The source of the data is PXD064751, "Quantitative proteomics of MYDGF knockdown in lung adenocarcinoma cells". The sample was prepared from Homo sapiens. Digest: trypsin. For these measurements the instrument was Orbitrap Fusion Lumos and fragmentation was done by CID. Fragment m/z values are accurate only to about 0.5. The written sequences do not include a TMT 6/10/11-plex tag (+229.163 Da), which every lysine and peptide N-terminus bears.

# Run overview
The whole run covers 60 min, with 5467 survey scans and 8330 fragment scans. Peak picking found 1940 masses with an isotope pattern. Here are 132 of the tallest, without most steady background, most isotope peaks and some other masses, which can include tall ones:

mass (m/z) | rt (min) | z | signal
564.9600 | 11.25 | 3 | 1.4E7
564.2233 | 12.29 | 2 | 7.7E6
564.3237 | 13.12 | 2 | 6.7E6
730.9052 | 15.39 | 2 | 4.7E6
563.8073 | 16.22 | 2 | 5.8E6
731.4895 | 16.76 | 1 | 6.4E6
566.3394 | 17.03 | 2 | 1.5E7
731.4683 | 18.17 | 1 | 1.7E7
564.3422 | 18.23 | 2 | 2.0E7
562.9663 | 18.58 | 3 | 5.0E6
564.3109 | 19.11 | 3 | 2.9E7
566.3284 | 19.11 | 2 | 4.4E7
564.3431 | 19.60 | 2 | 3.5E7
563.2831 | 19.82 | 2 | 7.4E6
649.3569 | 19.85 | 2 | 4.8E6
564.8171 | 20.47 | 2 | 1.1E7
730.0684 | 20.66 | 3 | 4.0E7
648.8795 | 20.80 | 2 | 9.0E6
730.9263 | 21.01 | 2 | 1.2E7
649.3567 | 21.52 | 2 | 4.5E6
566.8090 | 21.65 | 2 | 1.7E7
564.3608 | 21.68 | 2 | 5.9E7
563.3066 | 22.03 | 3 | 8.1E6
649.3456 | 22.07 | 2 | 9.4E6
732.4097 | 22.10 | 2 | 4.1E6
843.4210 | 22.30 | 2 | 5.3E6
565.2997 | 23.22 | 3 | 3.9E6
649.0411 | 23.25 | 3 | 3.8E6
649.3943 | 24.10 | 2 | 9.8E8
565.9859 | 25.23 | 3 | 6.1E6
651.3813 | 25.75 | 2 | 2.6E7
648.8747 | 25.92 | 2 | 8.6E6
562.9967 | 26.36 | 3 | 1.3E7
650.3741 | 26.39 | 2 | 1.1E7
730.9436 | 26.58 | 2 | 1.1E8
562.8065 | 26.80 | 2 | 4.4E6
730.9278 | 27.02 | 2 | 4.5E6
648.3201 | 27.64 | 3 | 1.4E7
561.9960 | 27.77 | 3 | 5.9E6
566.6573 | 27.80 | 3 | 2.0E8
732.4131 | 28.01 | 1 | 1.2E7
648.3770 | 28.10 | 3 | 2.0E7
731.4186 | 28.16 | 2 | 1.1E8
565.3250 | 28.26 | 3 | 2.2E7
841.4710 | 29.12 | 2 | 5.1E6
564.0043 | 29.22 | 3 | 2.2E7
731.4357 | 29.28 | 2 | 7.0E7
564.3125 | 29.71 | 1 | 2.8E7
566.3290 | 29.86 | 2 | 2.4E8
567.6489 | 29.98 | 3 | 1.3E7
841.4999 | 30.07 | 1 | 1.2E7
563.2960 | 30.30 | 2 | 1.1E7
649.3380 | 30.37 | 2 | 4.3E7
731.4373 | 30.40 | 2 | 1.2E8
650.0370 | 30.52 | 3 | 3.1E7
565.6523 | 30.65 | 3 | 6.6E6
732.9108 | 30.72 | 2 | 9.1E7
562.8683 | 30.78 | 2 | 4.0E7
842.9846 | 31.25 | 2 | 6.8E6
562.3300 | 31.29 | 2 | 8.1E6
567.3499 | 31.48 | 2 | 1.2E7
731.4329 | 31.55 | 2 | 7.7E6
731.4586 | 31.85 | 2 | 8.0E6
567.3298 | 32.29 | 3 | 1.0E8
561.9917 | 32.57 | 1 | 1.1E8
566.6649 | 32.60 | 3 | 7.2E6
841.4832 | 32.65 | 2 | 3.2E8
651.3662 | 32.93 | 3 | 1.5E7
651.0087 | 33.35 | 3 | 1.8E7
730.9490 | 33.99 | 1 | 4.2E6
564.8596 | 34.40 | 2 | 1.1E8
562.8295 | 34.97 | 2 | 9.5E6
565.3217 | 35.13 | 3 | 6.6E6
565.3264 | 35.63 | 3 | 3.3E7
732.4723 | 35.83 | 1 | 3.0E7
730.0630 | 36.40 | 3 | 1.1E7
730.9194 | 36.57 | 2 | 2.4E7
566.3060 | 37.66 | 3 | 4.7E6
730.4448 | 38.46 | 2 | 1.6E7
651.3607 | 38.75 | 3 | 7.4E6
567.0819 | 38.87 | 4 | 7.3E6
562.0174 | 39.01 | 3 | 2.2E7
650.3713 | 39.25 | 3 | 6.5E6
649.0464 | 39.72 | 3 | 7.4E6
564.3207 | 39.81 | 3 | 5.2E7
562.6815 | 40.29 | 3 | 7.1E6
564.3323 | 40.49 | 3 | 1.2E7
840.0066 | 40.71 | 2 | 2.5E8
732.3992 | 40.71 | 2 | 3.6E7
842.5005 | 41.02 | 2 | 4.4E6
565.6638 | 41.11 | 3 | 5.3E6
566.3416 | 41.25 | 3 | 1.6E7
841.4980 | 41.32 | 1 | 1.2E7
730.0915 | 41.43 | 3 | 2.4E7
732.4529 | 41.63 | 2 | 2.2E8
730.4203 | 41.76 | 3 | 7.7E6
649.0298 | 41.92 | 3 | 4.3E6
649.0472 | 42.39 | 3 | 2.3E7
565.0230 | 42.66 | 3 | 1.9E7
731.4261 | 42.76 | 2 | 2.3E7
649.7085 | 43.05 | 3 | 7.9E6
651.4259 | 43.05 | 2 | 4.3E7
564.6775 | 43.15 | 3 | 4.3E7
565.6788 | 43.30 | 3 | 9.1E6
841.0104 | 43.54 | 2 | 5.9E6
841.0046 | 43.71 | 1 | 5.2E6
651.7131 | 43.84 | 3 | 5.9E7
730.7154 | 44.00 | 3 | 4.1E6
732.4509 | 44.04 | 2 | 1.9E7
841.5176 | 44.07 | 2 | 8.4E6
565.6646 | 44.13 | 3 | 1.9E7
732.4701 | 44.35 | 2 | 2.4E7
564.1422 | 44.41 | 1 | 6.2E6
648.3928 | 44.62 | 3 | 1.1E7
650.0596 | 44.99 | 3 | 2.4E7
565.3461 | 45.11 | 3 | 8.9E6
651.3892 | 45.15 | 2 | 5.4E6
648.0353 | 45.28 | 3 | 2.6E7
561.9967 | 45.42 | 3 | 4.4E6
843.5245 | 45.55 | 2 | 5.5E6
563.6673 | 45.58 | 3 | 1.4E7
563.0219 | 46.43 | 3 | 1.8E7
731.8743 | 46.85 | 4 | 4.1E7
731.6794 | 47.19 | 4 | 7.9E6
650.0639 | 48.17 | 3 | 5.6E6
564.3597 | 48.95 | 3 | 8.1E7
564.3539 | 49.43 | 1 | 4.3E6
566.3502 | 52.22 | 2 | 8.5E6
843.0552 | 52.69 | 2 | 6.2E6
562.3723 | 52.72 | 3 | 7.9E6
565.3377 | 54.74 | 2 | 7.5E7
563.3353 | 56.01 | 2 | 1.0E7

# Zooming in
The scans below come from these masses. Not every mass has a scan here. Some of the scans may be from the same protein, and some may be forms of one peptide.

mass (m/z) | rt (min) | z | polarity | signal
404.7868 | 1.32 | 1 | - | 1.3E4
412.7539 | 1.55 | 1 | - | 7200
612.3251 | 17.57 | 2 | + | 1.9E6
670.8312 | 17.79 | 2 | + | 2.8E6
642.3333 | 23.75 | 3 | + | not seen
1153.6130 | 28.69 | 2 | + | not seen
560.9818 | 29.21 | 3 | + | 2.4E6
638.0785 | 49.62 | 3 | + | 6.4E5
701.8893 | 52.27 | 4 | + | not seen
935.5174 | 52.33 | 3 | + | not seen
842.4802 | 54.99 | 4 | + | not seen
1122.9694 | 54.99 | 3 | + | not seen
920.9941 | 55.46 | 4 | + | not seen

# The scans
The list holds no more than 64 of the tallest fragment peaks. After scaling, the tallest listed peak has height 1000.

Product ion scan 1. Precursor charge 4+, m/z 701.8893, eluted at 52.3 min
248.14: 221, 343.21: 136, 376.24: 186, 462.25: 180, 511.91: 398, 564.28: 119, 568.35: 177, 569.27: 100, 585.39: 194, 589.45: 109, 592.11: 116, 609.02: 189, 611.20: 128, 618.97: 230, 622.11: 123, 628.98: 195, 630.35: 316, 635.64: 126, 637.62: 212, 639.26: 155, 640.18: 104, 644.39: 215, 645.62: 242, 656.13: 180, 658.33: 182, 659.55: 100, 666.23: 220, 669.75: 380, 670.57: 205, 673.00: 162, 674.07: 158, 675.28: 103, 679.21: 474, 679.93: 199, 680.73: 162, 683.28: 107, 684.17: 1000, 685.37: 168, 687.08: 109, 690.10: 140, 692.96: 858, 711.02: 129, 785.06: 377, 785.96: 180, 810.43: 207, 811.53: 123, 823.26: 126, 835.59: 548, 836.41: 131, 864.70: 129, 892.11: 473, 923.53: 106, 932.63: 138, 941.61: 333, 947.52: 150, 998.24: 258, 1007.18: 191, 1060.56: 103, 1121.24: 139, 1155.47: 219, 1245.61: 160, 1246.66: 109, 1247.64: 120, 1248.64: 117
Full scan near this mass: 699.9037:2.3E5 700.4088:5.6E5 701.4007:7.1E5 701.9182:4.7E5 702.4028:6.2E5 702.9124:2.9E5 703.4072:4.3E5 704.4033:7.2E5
Sequences that fit:
- FYAAQIVLTFEYLHSLDLIYR: 99%
Interpreted peaks:
248.14: 221 = unknown, 343.21: 136 = unknown, 376.24: 186 = unknown, 462.25: 180 = unknown, 511.91: 398 = b7^2, 564.28: 119 = y4, 568.35: 177 = unknown, 569.27: 100 = unknown, 585.39: 194 = unknown, 589.45: 109 = unknown, 592.11: 116 = unknown, 609.02: 189 = unknown, 611.20: 128 = b3, 618.97: 230 = unknown, 622.11: 123 = unknown, 628.98: 195 = unknown, 630.35: 316 = unknown, 635.64: 126 = unknown, 637.62: 212 = unknown, 639.26: 155 = unknown, 640.18: 104 = unknown, 644.39: 215 = unknown, 645.62: 242 = unknown, 656.13: 180 = unknown, 658.33: 182 = unknown, 659.55: 100 = unknown, 666.23: 220 = unknown, 669.75: 380 = unknown, 670.57: 205 = unknown, 673.00: 162 = unknown, 674.07: 158 = unknown, 675.28: 103 = unknown, 679.21: 474 = y5, 679.93: 199 = unknown, 680.73: 162 = unknown, 683.28: 107 = unknown, 684.17: 1000 = unknown, 685.37: 168 = unknown, 687.08: 109 = unknown, 690.10: 140 = unknown, 692.96: 858 = unknown, 711.02: 129 = unknown, 785.06: 377 = y12^2, 785.96: 180 = unknown, 810.43: 207 = b5, 811.53: 123 = b5 M+1, 823.26: 126 = unknown, 835.59: 548 = y13^2, 836.41: 131 = unknown, 864.70: 129 = unknown, 892.11: 473 = y14^2, 923.53: 106 = b6, 932.63: 138 = unknown, 941.61: 333 = y15^2, 947.52: 150 = unknown, 998.24: 258 = y16^2 or b15-18^2, 1007.18: 191 = b15^2, 1060.56: 103 = unknown, 1121.24: 139 = b17^2, 1155.47: 219 = unknown, 1245.61: 160 = unknown, 1246.66: 109 = unknown, 1247.64: 120 = unknown, 1248.64: 117 = unknown

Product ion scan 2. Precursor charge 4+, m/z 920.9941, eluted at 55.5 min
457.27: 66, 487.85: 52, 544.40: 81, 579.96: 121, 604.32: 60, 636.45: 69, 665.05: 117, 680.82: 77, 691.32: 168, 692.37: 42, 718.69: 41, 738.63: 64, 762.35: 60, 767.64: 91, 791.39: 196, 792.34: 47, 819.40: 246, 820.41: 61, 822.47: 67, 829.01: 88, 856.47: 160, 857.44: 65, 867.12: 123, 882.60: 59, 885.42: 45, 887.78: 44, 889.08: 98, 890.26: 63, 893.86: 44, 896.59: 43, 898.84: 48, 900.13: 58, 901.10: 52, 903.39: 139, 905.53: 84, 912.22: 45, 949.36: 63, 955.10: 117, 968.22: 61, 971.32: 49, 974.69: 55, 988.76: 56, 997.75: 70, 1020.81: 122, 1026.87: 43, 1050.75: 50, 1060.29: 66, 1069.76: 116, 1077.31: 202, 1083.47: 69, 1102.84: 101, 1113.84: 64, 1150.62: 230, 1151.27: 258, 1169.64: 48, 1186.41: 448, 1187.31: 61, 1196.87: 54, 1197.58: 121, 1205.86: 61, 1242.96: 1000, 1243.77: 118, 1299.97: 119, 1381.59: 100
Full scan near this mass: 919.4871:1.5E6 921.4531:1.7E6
Sequences that fit:
- TDVTGSIALAIGFSVAIGHLFAINYTGASM(ox)NPAR: 90%
Interpreted peaks:
457.27: 66 = y4, 487.85: 52 = unknown, 544.40: 81 = b9^2, 579.96: 121 = b10^2, 604.32: 60 = y5, 636.45: 69 = unknown, 665.05: 117 = b12^2, 680.82: 77 = unknown, 691.32: 168 = y6, 692.37: 42 = y6 M+1, 718.69: 41 = unknown, 738.63: 64 = unknown, 762.35: 60 = y7, 767.64: 91 = unknown, 791.39: 196 = unknown, 792.34: 47 = unknown, 819.40: 246 = y8, 820.41: 61 = y8 M+1, 822.47: 67 = unknown, 829.01: 88 = unknown, 856.47: 160 = unknown, 857.44: 65 = unknown, 867.12: 123 = b16^2, 882.60: 59 = unknown, 885.42: 45 = b7-18, 887.78: 44 = unknown, 889.08: 98 = unknown, 890.26: 63 = unknown, 893.86: 44 = unknown, 896.59: 43 = unknown, 898.84: 48 = unknown, 900.13: 58 = unknown, 901.10: 52 = unknown, 903.39: 139 = unknown, 905.53: 84 = unknown, 912.22: 45 = unknown, 949.36: 63 = unknown, 955.10: 117 = unknown, 968.22: 61 = unknown, 971.32: 49 = unknown, 974.69: 55 = unknown, 988.76: 56 = unknown, 997.75: 70 = unknown, 1020.81: 122 = b19^2, 1026.87: 43 = unknown, 1050.75: 50 = unknown, 1060.29: 66 = y20^2, 1069.76: 116 = unknown, 1077.31: 202 = b20^2, 1083.47: 69 = y10, 1102.84: 101 = unknown, 1113.84: 64 = unknown, 1150.62: 230 = b21^2, 1151.27: 258 = unknown, 1169.64: 48 = unknown, 1186.41: 448 = b22^2, 1187.31: 61 = unknown, 1196.87: 54 = unknown, 1197.58: 121 = y11, 1205.86: 61 = unknown, 1242.96: 1000 = b23^2, 1243.77: 118 = unknown, 1299.97: 119 = b24^2, 1381.59: 100 = y13

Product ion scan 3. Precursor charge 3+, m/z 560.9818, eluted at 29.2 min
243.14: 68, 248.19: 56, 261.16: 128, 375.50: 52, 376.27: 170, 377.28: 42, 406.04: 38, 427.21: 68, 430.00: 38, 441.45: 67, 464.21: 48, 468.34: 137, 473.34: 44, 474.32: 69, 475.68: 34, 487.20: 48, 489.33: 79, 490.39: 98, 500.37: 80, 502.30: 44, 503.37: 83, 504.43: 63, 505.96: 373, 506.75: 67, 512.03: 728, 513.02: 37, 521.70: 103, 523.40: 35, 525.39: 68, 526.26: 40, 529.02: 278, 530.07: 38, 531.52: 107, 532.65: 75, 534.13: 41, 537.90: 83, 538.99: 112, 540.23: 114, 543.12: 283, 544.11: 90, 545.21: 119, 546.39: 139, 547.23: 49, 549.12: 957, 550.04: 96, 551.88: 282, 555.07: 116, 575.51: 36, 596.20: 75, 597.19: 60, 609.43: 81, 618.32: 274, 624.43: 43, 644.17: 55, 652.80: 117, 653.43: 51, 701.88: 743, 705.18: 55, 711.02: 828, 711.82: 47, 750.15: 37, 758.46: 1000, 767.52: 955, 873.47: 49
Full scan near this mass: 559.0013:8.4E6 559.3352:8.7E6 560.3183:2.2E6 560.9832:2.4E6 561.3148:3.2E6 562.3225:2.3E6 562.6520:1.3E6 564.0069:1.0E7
Sequences that fit: no reliable match

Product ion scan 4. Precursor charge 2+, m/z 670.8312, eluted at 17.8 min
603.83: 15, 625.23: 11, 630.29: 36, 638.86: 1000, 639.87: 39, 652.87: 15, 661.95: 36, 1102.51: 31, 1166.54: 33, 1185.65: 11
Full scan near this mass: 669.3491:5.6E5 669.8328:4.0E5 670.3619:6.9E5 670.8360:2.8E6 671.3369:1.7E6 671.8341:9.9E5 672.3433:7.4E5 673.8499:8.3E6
Sequences that fit:
- M(diox)NGM(ox)LLNDR: 40%
Interpreted peaks:
603.83: 15 = unknown, 625.23: 11 = unknown, 630.29: 36 = y5, 638.86: 1000 = unknown, 639.87: 39 = unknown, 652.87: 15 = unknown, 661.95: 36 = parent-18^2, 1102.51: 31 = unknown, 1166.54: 33 = b8, 1185.65: 11 = unknown

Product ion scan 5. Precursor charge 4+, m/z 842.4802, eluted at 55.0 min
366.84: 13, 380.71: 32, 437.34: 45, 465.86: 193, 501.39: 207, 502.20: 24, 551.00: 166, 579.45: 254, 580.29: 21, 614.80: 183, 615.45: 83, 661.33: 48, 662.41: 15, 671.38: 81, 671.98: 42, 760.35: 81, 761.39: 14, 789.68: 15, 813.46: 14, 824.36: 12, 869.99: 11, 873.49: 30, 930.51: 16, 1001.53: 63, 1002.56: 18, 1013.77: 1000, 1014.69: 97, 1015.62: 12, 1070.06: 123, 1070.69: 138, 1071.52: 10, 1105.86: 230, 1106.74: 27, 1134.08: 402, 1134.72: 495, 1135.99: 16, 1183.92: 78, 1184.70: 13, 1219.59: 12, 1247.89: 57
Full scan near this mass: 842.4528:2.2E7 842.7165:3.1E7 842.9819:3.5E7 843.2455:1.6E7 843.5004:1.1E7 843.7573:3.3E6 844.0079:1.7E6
Sequences that fit:
- M(ox)VGQVLGAVGALPEIFTELEISYFLLRR: 90%
Interpreted peaks:
366.84: 13 = unknown, 380.71: 32 = b5^2, 437.34: 45 = b6^2, 465.86: 193 = b7^2, 501.39: 207 = b8^2, 502.20: 24 = unknown, 551.00: 166 = b9^2, 579.45: 254 = b10^2, 580.29: 21 = unknown, 614.80: 183 = b11^2, 615.45: 83 = unknown, 661.33: 48 = b4, 662.41: 15 = b4 M+1, 671.38: 81 = b12^2, 671.98: 42 = unknown, 760.35: 81 = b5, 761.39: 14 = b5 M+1, 789.68: 15 = unknown, 813.46: 14 = unknown, 824.36: 12 = unknown, 869.99: 11 = unknown, 873.49: 30 = b6, 930.51: 16 = b7, 1001.53: 63 = b8, 1002.56: 18 = b8 M+1, 1013.77: 1000 = y16^2, 1014.69: 97 = unknown, 1015.62: 12 = unknown, 1070.06: 123 = y17^2, 1070.69: 138 = unknown, 1071.52: 10 = unknown, 1105.86: 230 = y18^2, 1106.74: 27 = unknown, 1134.08: 402 = y19^2, 1134.72: 495 = unknown, 1135.99: 16 = unknown, 1183.92: 78 = y20^2, 1184.70: 13 = unknown, 1219.59: 12 = unknown, 1247.89: 57 = y22^2

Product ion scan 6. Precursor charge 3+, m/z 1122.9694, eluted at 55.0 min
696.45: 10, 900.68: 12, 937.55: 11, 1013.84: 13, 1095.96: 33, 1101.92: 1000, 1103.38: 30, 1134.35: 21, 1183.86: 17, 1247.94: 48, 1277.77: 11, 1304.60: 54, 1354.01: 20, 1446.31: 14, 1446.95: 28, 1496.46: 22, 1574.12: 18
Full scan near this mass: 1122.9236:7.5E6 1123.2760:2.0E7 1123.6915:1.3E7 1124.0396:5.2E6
Sequences that fit:
- M(ox)VGQVLGAVGALPEIFTELEISYFLLRR: 90%
Interpreted peaks:
696.45: 10 = unknown, 900.68: 12 = unknown, 937.55: 11 = unknown, 1013.84: 13 = unknown, 1095.96: 33 = unknown, 1101.92: 1000 = unknown, 1103.38: 30 = unknown, 1134.35: 21 = y19^2, 1183.86: 17 = unknown, 1247.94: 48 = y22^2, 1277.77: 11 = unknown, 1304.60: 54 = y23^2, 1354.01: 20 = unknown, 1446.31: 14 = unknown, 1446.95: 28 = unknown, 1496.46: 22 = unknown, 1574.12: 18 = unknown

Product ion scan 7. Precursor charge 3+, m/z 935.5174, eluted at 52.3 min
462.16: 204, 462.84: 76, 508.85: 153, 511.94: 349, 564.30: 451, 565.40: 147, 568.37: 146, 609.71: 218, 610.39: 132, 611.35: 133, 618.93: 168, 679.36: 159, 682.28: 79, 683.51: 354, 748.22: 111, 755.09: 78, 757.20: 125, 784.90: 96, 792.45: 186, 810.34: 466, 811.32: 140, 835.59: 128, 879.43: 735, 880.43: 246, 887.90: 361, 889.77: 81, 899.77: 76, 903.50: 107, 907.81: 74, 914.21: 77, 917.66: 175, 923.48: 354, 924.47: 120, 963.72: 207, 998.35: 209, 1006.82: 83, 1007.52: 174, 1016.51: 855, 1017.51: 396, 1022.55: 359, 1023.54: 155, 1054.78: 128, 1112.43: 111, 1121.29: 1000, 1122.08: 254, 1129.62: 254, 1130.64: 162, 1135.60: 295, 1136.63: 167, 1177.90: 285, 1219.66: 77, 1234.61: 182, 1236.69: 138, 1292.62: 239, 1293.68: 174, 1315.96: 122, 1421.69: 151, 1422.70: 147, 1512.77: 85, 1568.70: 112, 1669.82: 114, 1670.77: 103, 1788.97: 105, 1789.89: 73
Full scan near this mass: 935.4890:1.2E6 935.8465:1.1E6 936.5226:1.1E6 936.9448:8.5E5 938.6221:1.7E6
Same neutral mass as scan 1, at another charge and at about the same time. Shared peaks include that scan's b6, b7^2, b15^2, b17^2, y4, y5, y12^2 and y13^2.
Sequences that fit:
- FYAAQIVLTFEYLHSLDLIYR: 99%
Interpreted peaks:
462.16: 204 = unknown, 462.84: 76 = unknown, 508.85: 153 = y8^2, 511.94: 349 = b7^2, 564.30: 451 = y4, 565.40: 147 = y4 M+1, 568.37: 146 = b8^2, 609.71: 218 = unknown, 610.39: 132 = unknown, 611.35: 133 = b3, 618.93: 168 = b9^2, 679.36: 159 = y5, 682.28: 79 = b4, 683.51: 354 = b10-18^2, 748.22: 111 = unknown, 755.09: 78 = unknown, 757.20: 125 = b11^2, 784.90: 96 = y12^2, 792.45: 186 = y6, 810.34: 466 = b5 or y20^3, 811.32: 140 = unknown, 835.59: 128 = y13^2, 879.43: 735 = y7, 880.43: 246 = y7 M+1, 887.90: 361 = unknown, 889.77: 81 = unknown, 899.77: 76 = unknown, 903.50: 107 = unknown, 907.81: 74 = unknown, 914.21: 77 = unknown, 917.66: 175 = unknown, 923.48: 354 = b6, 924.47: 120 = b6 M+1, 963.72: 207 = b14^2, 998.35: 209 = unknown, 1006.82: 83 = unknown, 1007.52: 174 = b15^2, 1016.51: 855 = y8, 1017.51: 396 = y8 M+1, 1022.55: 359 = b7, 1023.54: 155 = b7 M+1, 1054.78: 128 = b16-18^2, 1112.43: 111 = unknown, 1121.29: 1000 = b17^2, 1122.08: 254 = unknown, 1129.62: 254 = y9, 1130.64: 162 = y9 M+1, 1135.60: 295 = b8, 1136.63: 167 = b8 M+1, 1177.90: 285 = b18^2, 1219.66: 77 = b9-17, 1234.61: 182 = b19^2, 1236.69: 138 = b9, 1292.62: 239 = y10, 1293.68: 174 = y10 M+1, 1315.96: 122 = b20^2, 1421.69: 151 = y11, 1422.70: 147 = y11 M+1, 1512.77: 85 = b11, 1568.70: 112 = y12, 1669.82: 114 = y13, 1670.77: 103 = y13 M+1, 1788.97: 105 = b13, 1789.89: 73 = b13 M+1

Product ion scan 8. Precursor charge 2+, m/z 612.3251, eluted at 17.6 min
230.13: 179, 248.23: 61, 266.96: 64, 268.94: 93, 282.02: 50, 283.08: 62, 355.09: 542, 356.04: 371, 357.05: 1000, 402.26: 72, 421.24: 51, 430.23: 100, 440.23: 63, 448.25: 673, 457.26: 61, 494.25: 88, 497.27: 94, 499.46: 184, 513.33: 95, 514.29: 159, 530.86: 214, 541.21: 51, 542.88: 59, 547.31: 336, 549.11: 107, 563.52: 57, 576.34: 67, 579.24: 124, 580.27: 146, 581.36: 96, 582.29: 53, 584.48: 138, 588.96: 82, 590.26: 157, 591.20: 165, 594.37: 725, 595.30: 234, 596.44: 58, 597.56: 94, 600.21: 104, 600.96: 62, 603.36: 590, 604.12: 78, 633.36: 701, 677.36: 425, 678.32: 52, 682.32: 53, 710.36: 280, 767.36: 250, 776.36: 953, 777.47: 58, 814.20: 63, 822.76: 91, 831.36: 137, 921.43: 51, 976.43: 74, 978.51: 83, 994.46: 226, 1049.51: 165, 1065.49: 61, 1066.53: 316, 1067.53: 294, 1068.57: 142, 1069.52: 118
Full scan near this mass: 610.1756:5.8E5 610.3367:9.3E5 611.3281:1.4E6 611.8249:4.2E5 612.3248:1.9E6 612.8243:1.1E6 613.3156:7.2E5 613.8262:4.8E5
Sequences that fit:
- W(diox)VYGPGGAR: 90%
Interpreted peaks:
230.13: 179 = unknown, 248.23: 61 = unknown, 266.96: 64 = unknown, 268.94: 93 = unknown, 282.02: 50 = unknown, 283.08: 62 = unknown, 355.09: 542 = unknown, 356.04: 371 = unknown, 357.05: 1000 = unknown, 402.26: 72 = unknown, 421.24: 51 = unknown, 430.23: 100 = unknown, 440.23: 63 = y5-17, 448.25: 673 = b1, 457.26: 61 = y5, 494.25: 88 = unknown, 497.27: 94 = y6-17, 499.46: 184 = unknown, 513.33: 95 = unknown, 514.29: 159 = y6, 530.86: 214 = unknown, 541.21: 51 = unknown, 542.88: 59 = unknown, 547.31: 336 = b2, 549.11: 107 = unknown, 563.52: 57 = unknown, 576.34: 67 = unknown, 579.24: 124 = unknown, 580.27: 146 = unknown, 581.36: 96 = unknown, 582.29: 53 = unknown, 584.48: 138 = unknown, 588.96: 82 = unknown, 590.26: 157 = unknown, 591.20: 165 = unknown, 594.37: 725 = unknown, 595.30: 234 = unknown, 596.44: 58 = unknown, 597.56: 94 = unknown, 600.21: 104 = unknown, 600.96: 62 = unknown, 603.36: 590 = parent-18^2, 604.12: 78 = unknown, 633.36: 701 = unknown, 677.36: 425 = y7, 678.32: 52 = y7 M+1, 682.32: 53 = a3, 710.36: 280 = b3, 767.36: 250 = b4, 776.36: 953 = y8, 777.47: 58 = y8 M+1, 814.20: 63 = unknown, 822.76: 91 = unknown, 831.36: 137 = unknown, 921.43: 51 = b6, 976.43: 74 = unknown, 978.51: 83 = b7, 994.46: 226 = unknown, 1049.51: 165 = b8, 1065.49: 61 = unknown, 1066.53: 316 = unknown, 1067.53: 294 = unknown, 1068.57: 142 = unknown, 1069.52: 118 = unknown

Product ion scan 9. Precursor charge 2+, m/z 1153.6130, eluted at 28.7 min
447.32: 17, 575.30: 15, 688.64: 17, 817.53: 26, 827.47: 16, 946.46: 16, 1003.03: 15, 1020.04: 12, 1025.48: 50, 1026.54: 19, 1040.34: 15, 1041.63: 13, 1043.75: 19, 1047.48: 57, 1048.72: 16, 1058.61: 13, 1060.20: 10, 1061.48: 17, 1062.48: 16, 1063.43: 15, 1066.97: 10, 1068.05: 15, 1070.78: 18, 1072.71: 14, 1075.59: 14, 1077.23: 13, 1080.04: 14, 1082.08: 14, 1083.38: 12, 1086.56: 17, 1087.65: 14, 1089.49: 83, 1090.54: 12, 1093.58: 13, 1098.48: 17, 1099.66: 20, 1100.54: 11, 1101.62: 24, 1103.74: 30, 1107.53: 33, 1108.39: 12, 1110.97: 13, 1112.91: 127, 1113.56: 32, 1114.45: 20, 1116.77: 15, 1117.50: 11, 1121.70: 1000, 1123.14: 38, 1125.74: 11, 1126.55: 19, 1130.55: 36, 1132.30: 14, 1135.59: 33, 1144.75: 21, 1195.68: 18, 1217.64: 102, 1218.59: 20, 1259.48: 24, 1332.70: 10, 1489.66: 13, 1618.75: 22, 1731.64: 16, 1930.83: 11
Sequences that fit:
- AGINQNM(ox)DAVTEELQAK: 99%
Interpreted peaks:
447.32: 17 = y2, 575.30: 15 = unknown, 688.64: 17 = unknown, 817.53: 26 = y5, 827.47: 16 = unknown, 946.46: 16 = unknown, 1003.03: 15 = unknown, 1020.04: 12 = unknown, 1025.48: 50 = unknown, 1026.54: 19 = unknown, 1040.34: 15 = unknown, 1041.63: 13 = unknown, 1043.75: 19 = unknown, 1047.48: 57 = y7, 1048.72: 16 = unknown, 1058.61: 13 = unknown, 1060.20: 10 = unknown, 1061.48: 17 = unknown, 1062.48: 16 = unknown, 1063.43: 15 = unknown, 1066.97: 10 = unknown, 1068.05: 15 = unknown, 1070.78: 18 = unknown, 1072.71: 14 = unknown, 1075.59: 14 = unknown, 1077.23: 13 = unknown, 1080.04: 14 = unknown, 1082.08: 14 = unknown, 1083.38: 12 = unknown, 1086.56: 17 = unknown, 1087.65: 14 = unknown, 1089.49: 83 = b8, 1090.54: 12 = b8 M+1, 1093.58: 13 = unknown, 1098.48: 17 = unknown, 1099.66: 20 = unknown, 1100.54: 11 = unknown, 1101.62: 24 = unknown, 1103.74: 30 = unknown, 1107.53: 33 = unknown, 1108.39: 12 = unknown, 1110.97: 13 = unknown, 1112.91: 127 = unknown, 1113.56: 32 = unknown, 1114.45: 20 = unknown, 1116.77: 15 = unknown, 1117.50: 11 = unknown, 1121.70: 1000 = unknown, 1123.14: 38 = unknown, 1125.74: 11 = unknown, 1126.55: 19 = unknown, 1130.55: 36 = unknown, 1132.30: 14 = unknown, 1135.59: 33 = unknown, 1144.75: 21 = parent-18^2, 1195.68: 18 = unknown, 1217.64: 102 = y9, 1218.59: 20 = y9 M+1, 1259.48: 24 = b10, 1332.70: 10 = unknown, 1489.66: 13 = unknown, 1618.75: 22 = b13, 1731.64: 16 = unknown, 1930.83: 11 = unknown

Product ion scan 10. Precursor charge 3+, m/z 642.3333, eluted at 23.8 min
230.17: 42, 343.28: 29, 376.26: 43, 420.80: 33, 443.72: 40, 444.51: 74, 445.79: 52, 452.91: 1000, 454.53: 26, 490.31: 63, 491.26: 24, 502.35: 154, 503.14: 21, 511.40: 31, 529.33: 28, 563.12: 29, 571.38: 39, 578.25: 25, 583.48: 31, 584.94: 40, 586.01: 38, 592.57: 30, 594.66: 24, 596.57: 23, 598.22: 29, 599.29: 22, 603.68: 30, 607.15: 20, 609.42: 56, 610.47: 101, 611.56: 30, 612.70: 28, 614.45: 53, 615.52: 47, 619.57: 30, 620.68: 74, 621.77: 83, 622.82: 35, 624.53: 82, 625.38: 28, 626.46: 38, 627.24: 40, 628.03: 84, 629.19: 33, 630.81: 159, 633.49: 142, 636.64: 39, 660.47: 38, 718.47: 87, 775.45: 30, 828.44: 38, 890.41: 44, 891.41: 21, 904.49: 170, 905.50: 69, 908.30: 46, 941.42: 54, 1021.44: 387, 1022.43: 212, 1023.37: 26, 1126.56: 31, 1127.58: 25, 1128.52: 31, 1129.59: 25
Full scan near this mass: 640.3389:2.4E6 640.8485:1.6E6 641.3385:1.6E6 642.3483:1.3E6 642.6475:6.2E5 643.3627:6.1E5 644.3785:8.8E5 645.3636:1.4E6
Sequences that fit:
- EAEM(ox)DSIPM(ox)GLNK: 99%
Interpreted peaks:
230.17: 42 = unknown, 343.28: 29 = unknown, 376.26: 43 = y1, 420.80: 33 = unknown, 443.72: 40 = unknown, 444.51: 74 = unknown, 445.79: 52 = unknown, 452.91: 1000 = y6^2, 454.53: 26 = unknown, 490.31: 63 = y2, 491.26: 24 = y2 M+1, 502.35: 154 = b7-18^2, 503.14: 21 = unknown, 511.40: 31 = unknown, 529.33: 28 = unknown, 563.12: 29 = unknown, 571.38: 39 = unknown, 578.25: 25 = unknown, 583.48: 31 = unknown, 584.94: 40 = unknown, 586.01: 38 = unknown, 592.57: 30 = unknown, 594.66: 24 = unknown, 596.57: 23 = unknown, 598.22: 29 = unknown, 599.29: 22 = unknown, 603.68: 30 = unknown, 607.15: 20 = unknown, 609.42: 56 = unknown, 610.47: 101 = y9^2, 611.56: 30 = unknown, 612.70: 28 = unknown, 614.45: 53 = unknown, 615.52: 47 = unknown, 619.57: 30 = unknown, 620.68: 74 = unknown, 621.77: 83 = unknown, 622.82: 35 = unknown, 624.53: 82 = b9-18^2, 625.38: 28 = unknown, 626.46: 38 = unknown, 627.24: 40 = unknown, 628.03: 84 = unknown, 629.19: 33 = unknown, 630.81: 159 = unknown, 633.49: 142 = b9^2, 636.64: 39 = unknown, 660.47: 38 = y4, 718.47: 87 = b11^2, 775.45: 30 = unknown, 828.44: 38 = unknown, 890.41: 44 = b6-18, 891.41: 21 = b6-18 M+1, 904.49: 170 = y6, 905.50: 69 = y6 M+1, 908.30: 46 = b6, 941.42: 54 = unknown, 1021.44: 387 = b7, 1022.43: 212 = b7 M+1, 1023.37: 26 = unknown, 1126.56: 31 = unknown, 1127.58: 25 = unknown, 1128.52: 31 = unknown, 1129.59: 25 = unknown

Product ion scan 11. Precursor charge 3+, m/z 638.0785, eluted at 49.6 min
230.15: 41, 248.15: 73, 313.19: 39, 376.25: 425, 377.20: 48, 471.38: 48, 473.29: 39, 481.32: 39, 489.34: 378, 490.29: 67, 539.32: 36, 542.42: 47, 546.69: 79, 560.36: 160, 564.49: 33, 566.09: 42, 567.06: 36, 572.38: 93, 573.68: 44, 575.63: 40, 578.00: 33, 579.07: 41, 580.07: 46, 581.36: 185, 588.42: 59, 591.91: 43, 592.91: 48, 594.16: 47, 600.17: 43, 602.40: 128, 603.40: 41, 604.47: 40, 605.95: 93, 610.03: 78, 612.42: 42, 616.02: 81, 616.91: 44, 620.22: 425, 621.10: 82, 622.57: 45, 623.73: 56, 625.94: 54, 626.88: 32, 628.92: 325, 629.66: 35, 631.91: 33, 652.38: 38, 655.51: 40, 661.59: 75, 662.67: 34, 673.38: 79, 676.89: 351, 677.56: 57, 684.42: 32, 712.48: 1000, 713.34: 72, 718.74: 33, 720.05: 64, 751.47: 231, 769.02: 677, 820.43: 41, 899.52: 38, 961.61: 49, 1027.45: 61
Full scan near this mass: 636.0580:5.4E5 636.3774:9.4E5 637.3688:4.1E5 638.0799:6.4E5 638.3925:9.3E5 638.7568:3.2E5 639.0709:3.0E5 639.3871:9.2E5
Sequences that fit:
- VPIIVPIMM(ox)LAIK: 95%
Interpreted peaks:
230.15: 41 = unknown, 248.15: 73 = unknown, 313.19: 39 = unknown, 376.25: 425 = y1, 377.20: 48 = y1 M+1, 471.38: 48 = unknown, 473.29: 39 = unknown, 481.32: 39 = b7^2, 489.34: 378 = y2, 490.29: 67 = y2 M+1, 539.32: 36 = b3, 542.42: 47 = unknown, 546.69: 79 = unknown, 560.36: 160 = y3, 564.49: 33 = unknown, 566.09: 42 = unknown, 567.06: 36 = unknown, 572.38: 93 = y8-18^2, 573.68: 44 = unknown, 575.63: 40 = unknown, 578.00: 33 = unknown, 579.07: 41 = unknown, 580.07: 46 = unknown, 581.36: 185 = y8^2, 588.42: 59 = unknown, 591.91: 43 = unknown, 592.91: 48 = unknown, 594.16: 47 = unknown, 600.17: 43 = unknown, 602.40: 128 = unknown, 603.40: 41 = unknown, 604.47: 40 = unknown, 605.95: 93 = unknown, 610.03: 78 = unknown, 612.42: 42 = unknown, 616.02: 81 = unknown, 616.91: 44 = unknown, 620.22: 425 = b9^2, 621.10: 82 = unknown, 622.57: 45 = unknown, 623.73: 56 = unknown, 625.94: 54 = unknown, 626.88: 32 = unknown, 628.92: 325 = unknown, 629.66: 35 = unknown, 631.91: 33 = unknown, 652.38: 38 = b4, 655.51: 40 = unknown, 661.59: 75 = unknown, 662.67: 34 = unknown, 673.38: 79 = y4, 676.89: 351 = b10^2, 677.56: 57 = unknown, 684.42: 32 = unknown, 712.48: 1000 = b11^2, 713.34: 72 = unknown, 718.74: 33 = unknown, 720.05: 64 = unknown, 751.47: 231 = b5, 769.02: 677 = b12^2, 820.43: 41 = y5, 899.52: 38 = unknown, 961.61: 49 = b7, 1027.45: 61 = unknown

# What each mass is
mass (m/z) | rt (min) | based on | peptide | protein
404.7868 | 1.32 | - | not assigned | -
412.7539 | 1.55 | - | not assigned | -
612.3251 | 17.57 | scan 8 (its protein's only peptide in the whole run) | W(diox)VYGPGGAR | DCTN3 (rests on one peptide)
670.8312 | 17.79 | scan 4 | M(diox)NGM(ox)LLNDR (only a guess) | PABPC1 (or a close relative), if the peptide is right
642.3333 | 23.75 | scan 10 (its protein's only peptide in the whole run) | EAEM(ox)DSIPM(ox)GLNK | DHX8 (rests on one peptide)
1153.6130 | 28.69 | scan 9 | AGINQNM(ox)DAVTEELQAK | MACF1
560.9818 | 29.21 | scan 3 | not assigned | -
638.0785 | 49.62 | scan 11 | VPIIVPIMM(ox)LAIK | AP3B1 (or a close relative)
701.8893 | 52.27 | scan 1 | FYAAQIVLTFEYLHSLDLIYR | PRKACA (or a close relative)
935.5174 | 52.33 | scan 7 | FYAAQIVLTFEYLHSLDLIYR | PRKACA (or a close relative)
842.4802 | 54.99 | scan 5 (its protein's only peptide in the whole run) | M(ox)VGQVLGAVGALPEIFTELEISYFLLRR | EIF2S3 (rests on one peptide)
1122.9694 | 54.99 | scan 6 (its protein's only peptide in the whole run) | M(ox)VGQVLGAVGALPEIFTELEISYFLLRR | EIF2S3 (rests on one peptide)
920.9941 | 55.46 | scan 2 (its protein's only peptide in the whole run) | TDVTGSIALAIGFSVAIGHLFAINYTGASM(ox)NPAR | AQP4 (rests on one peptide)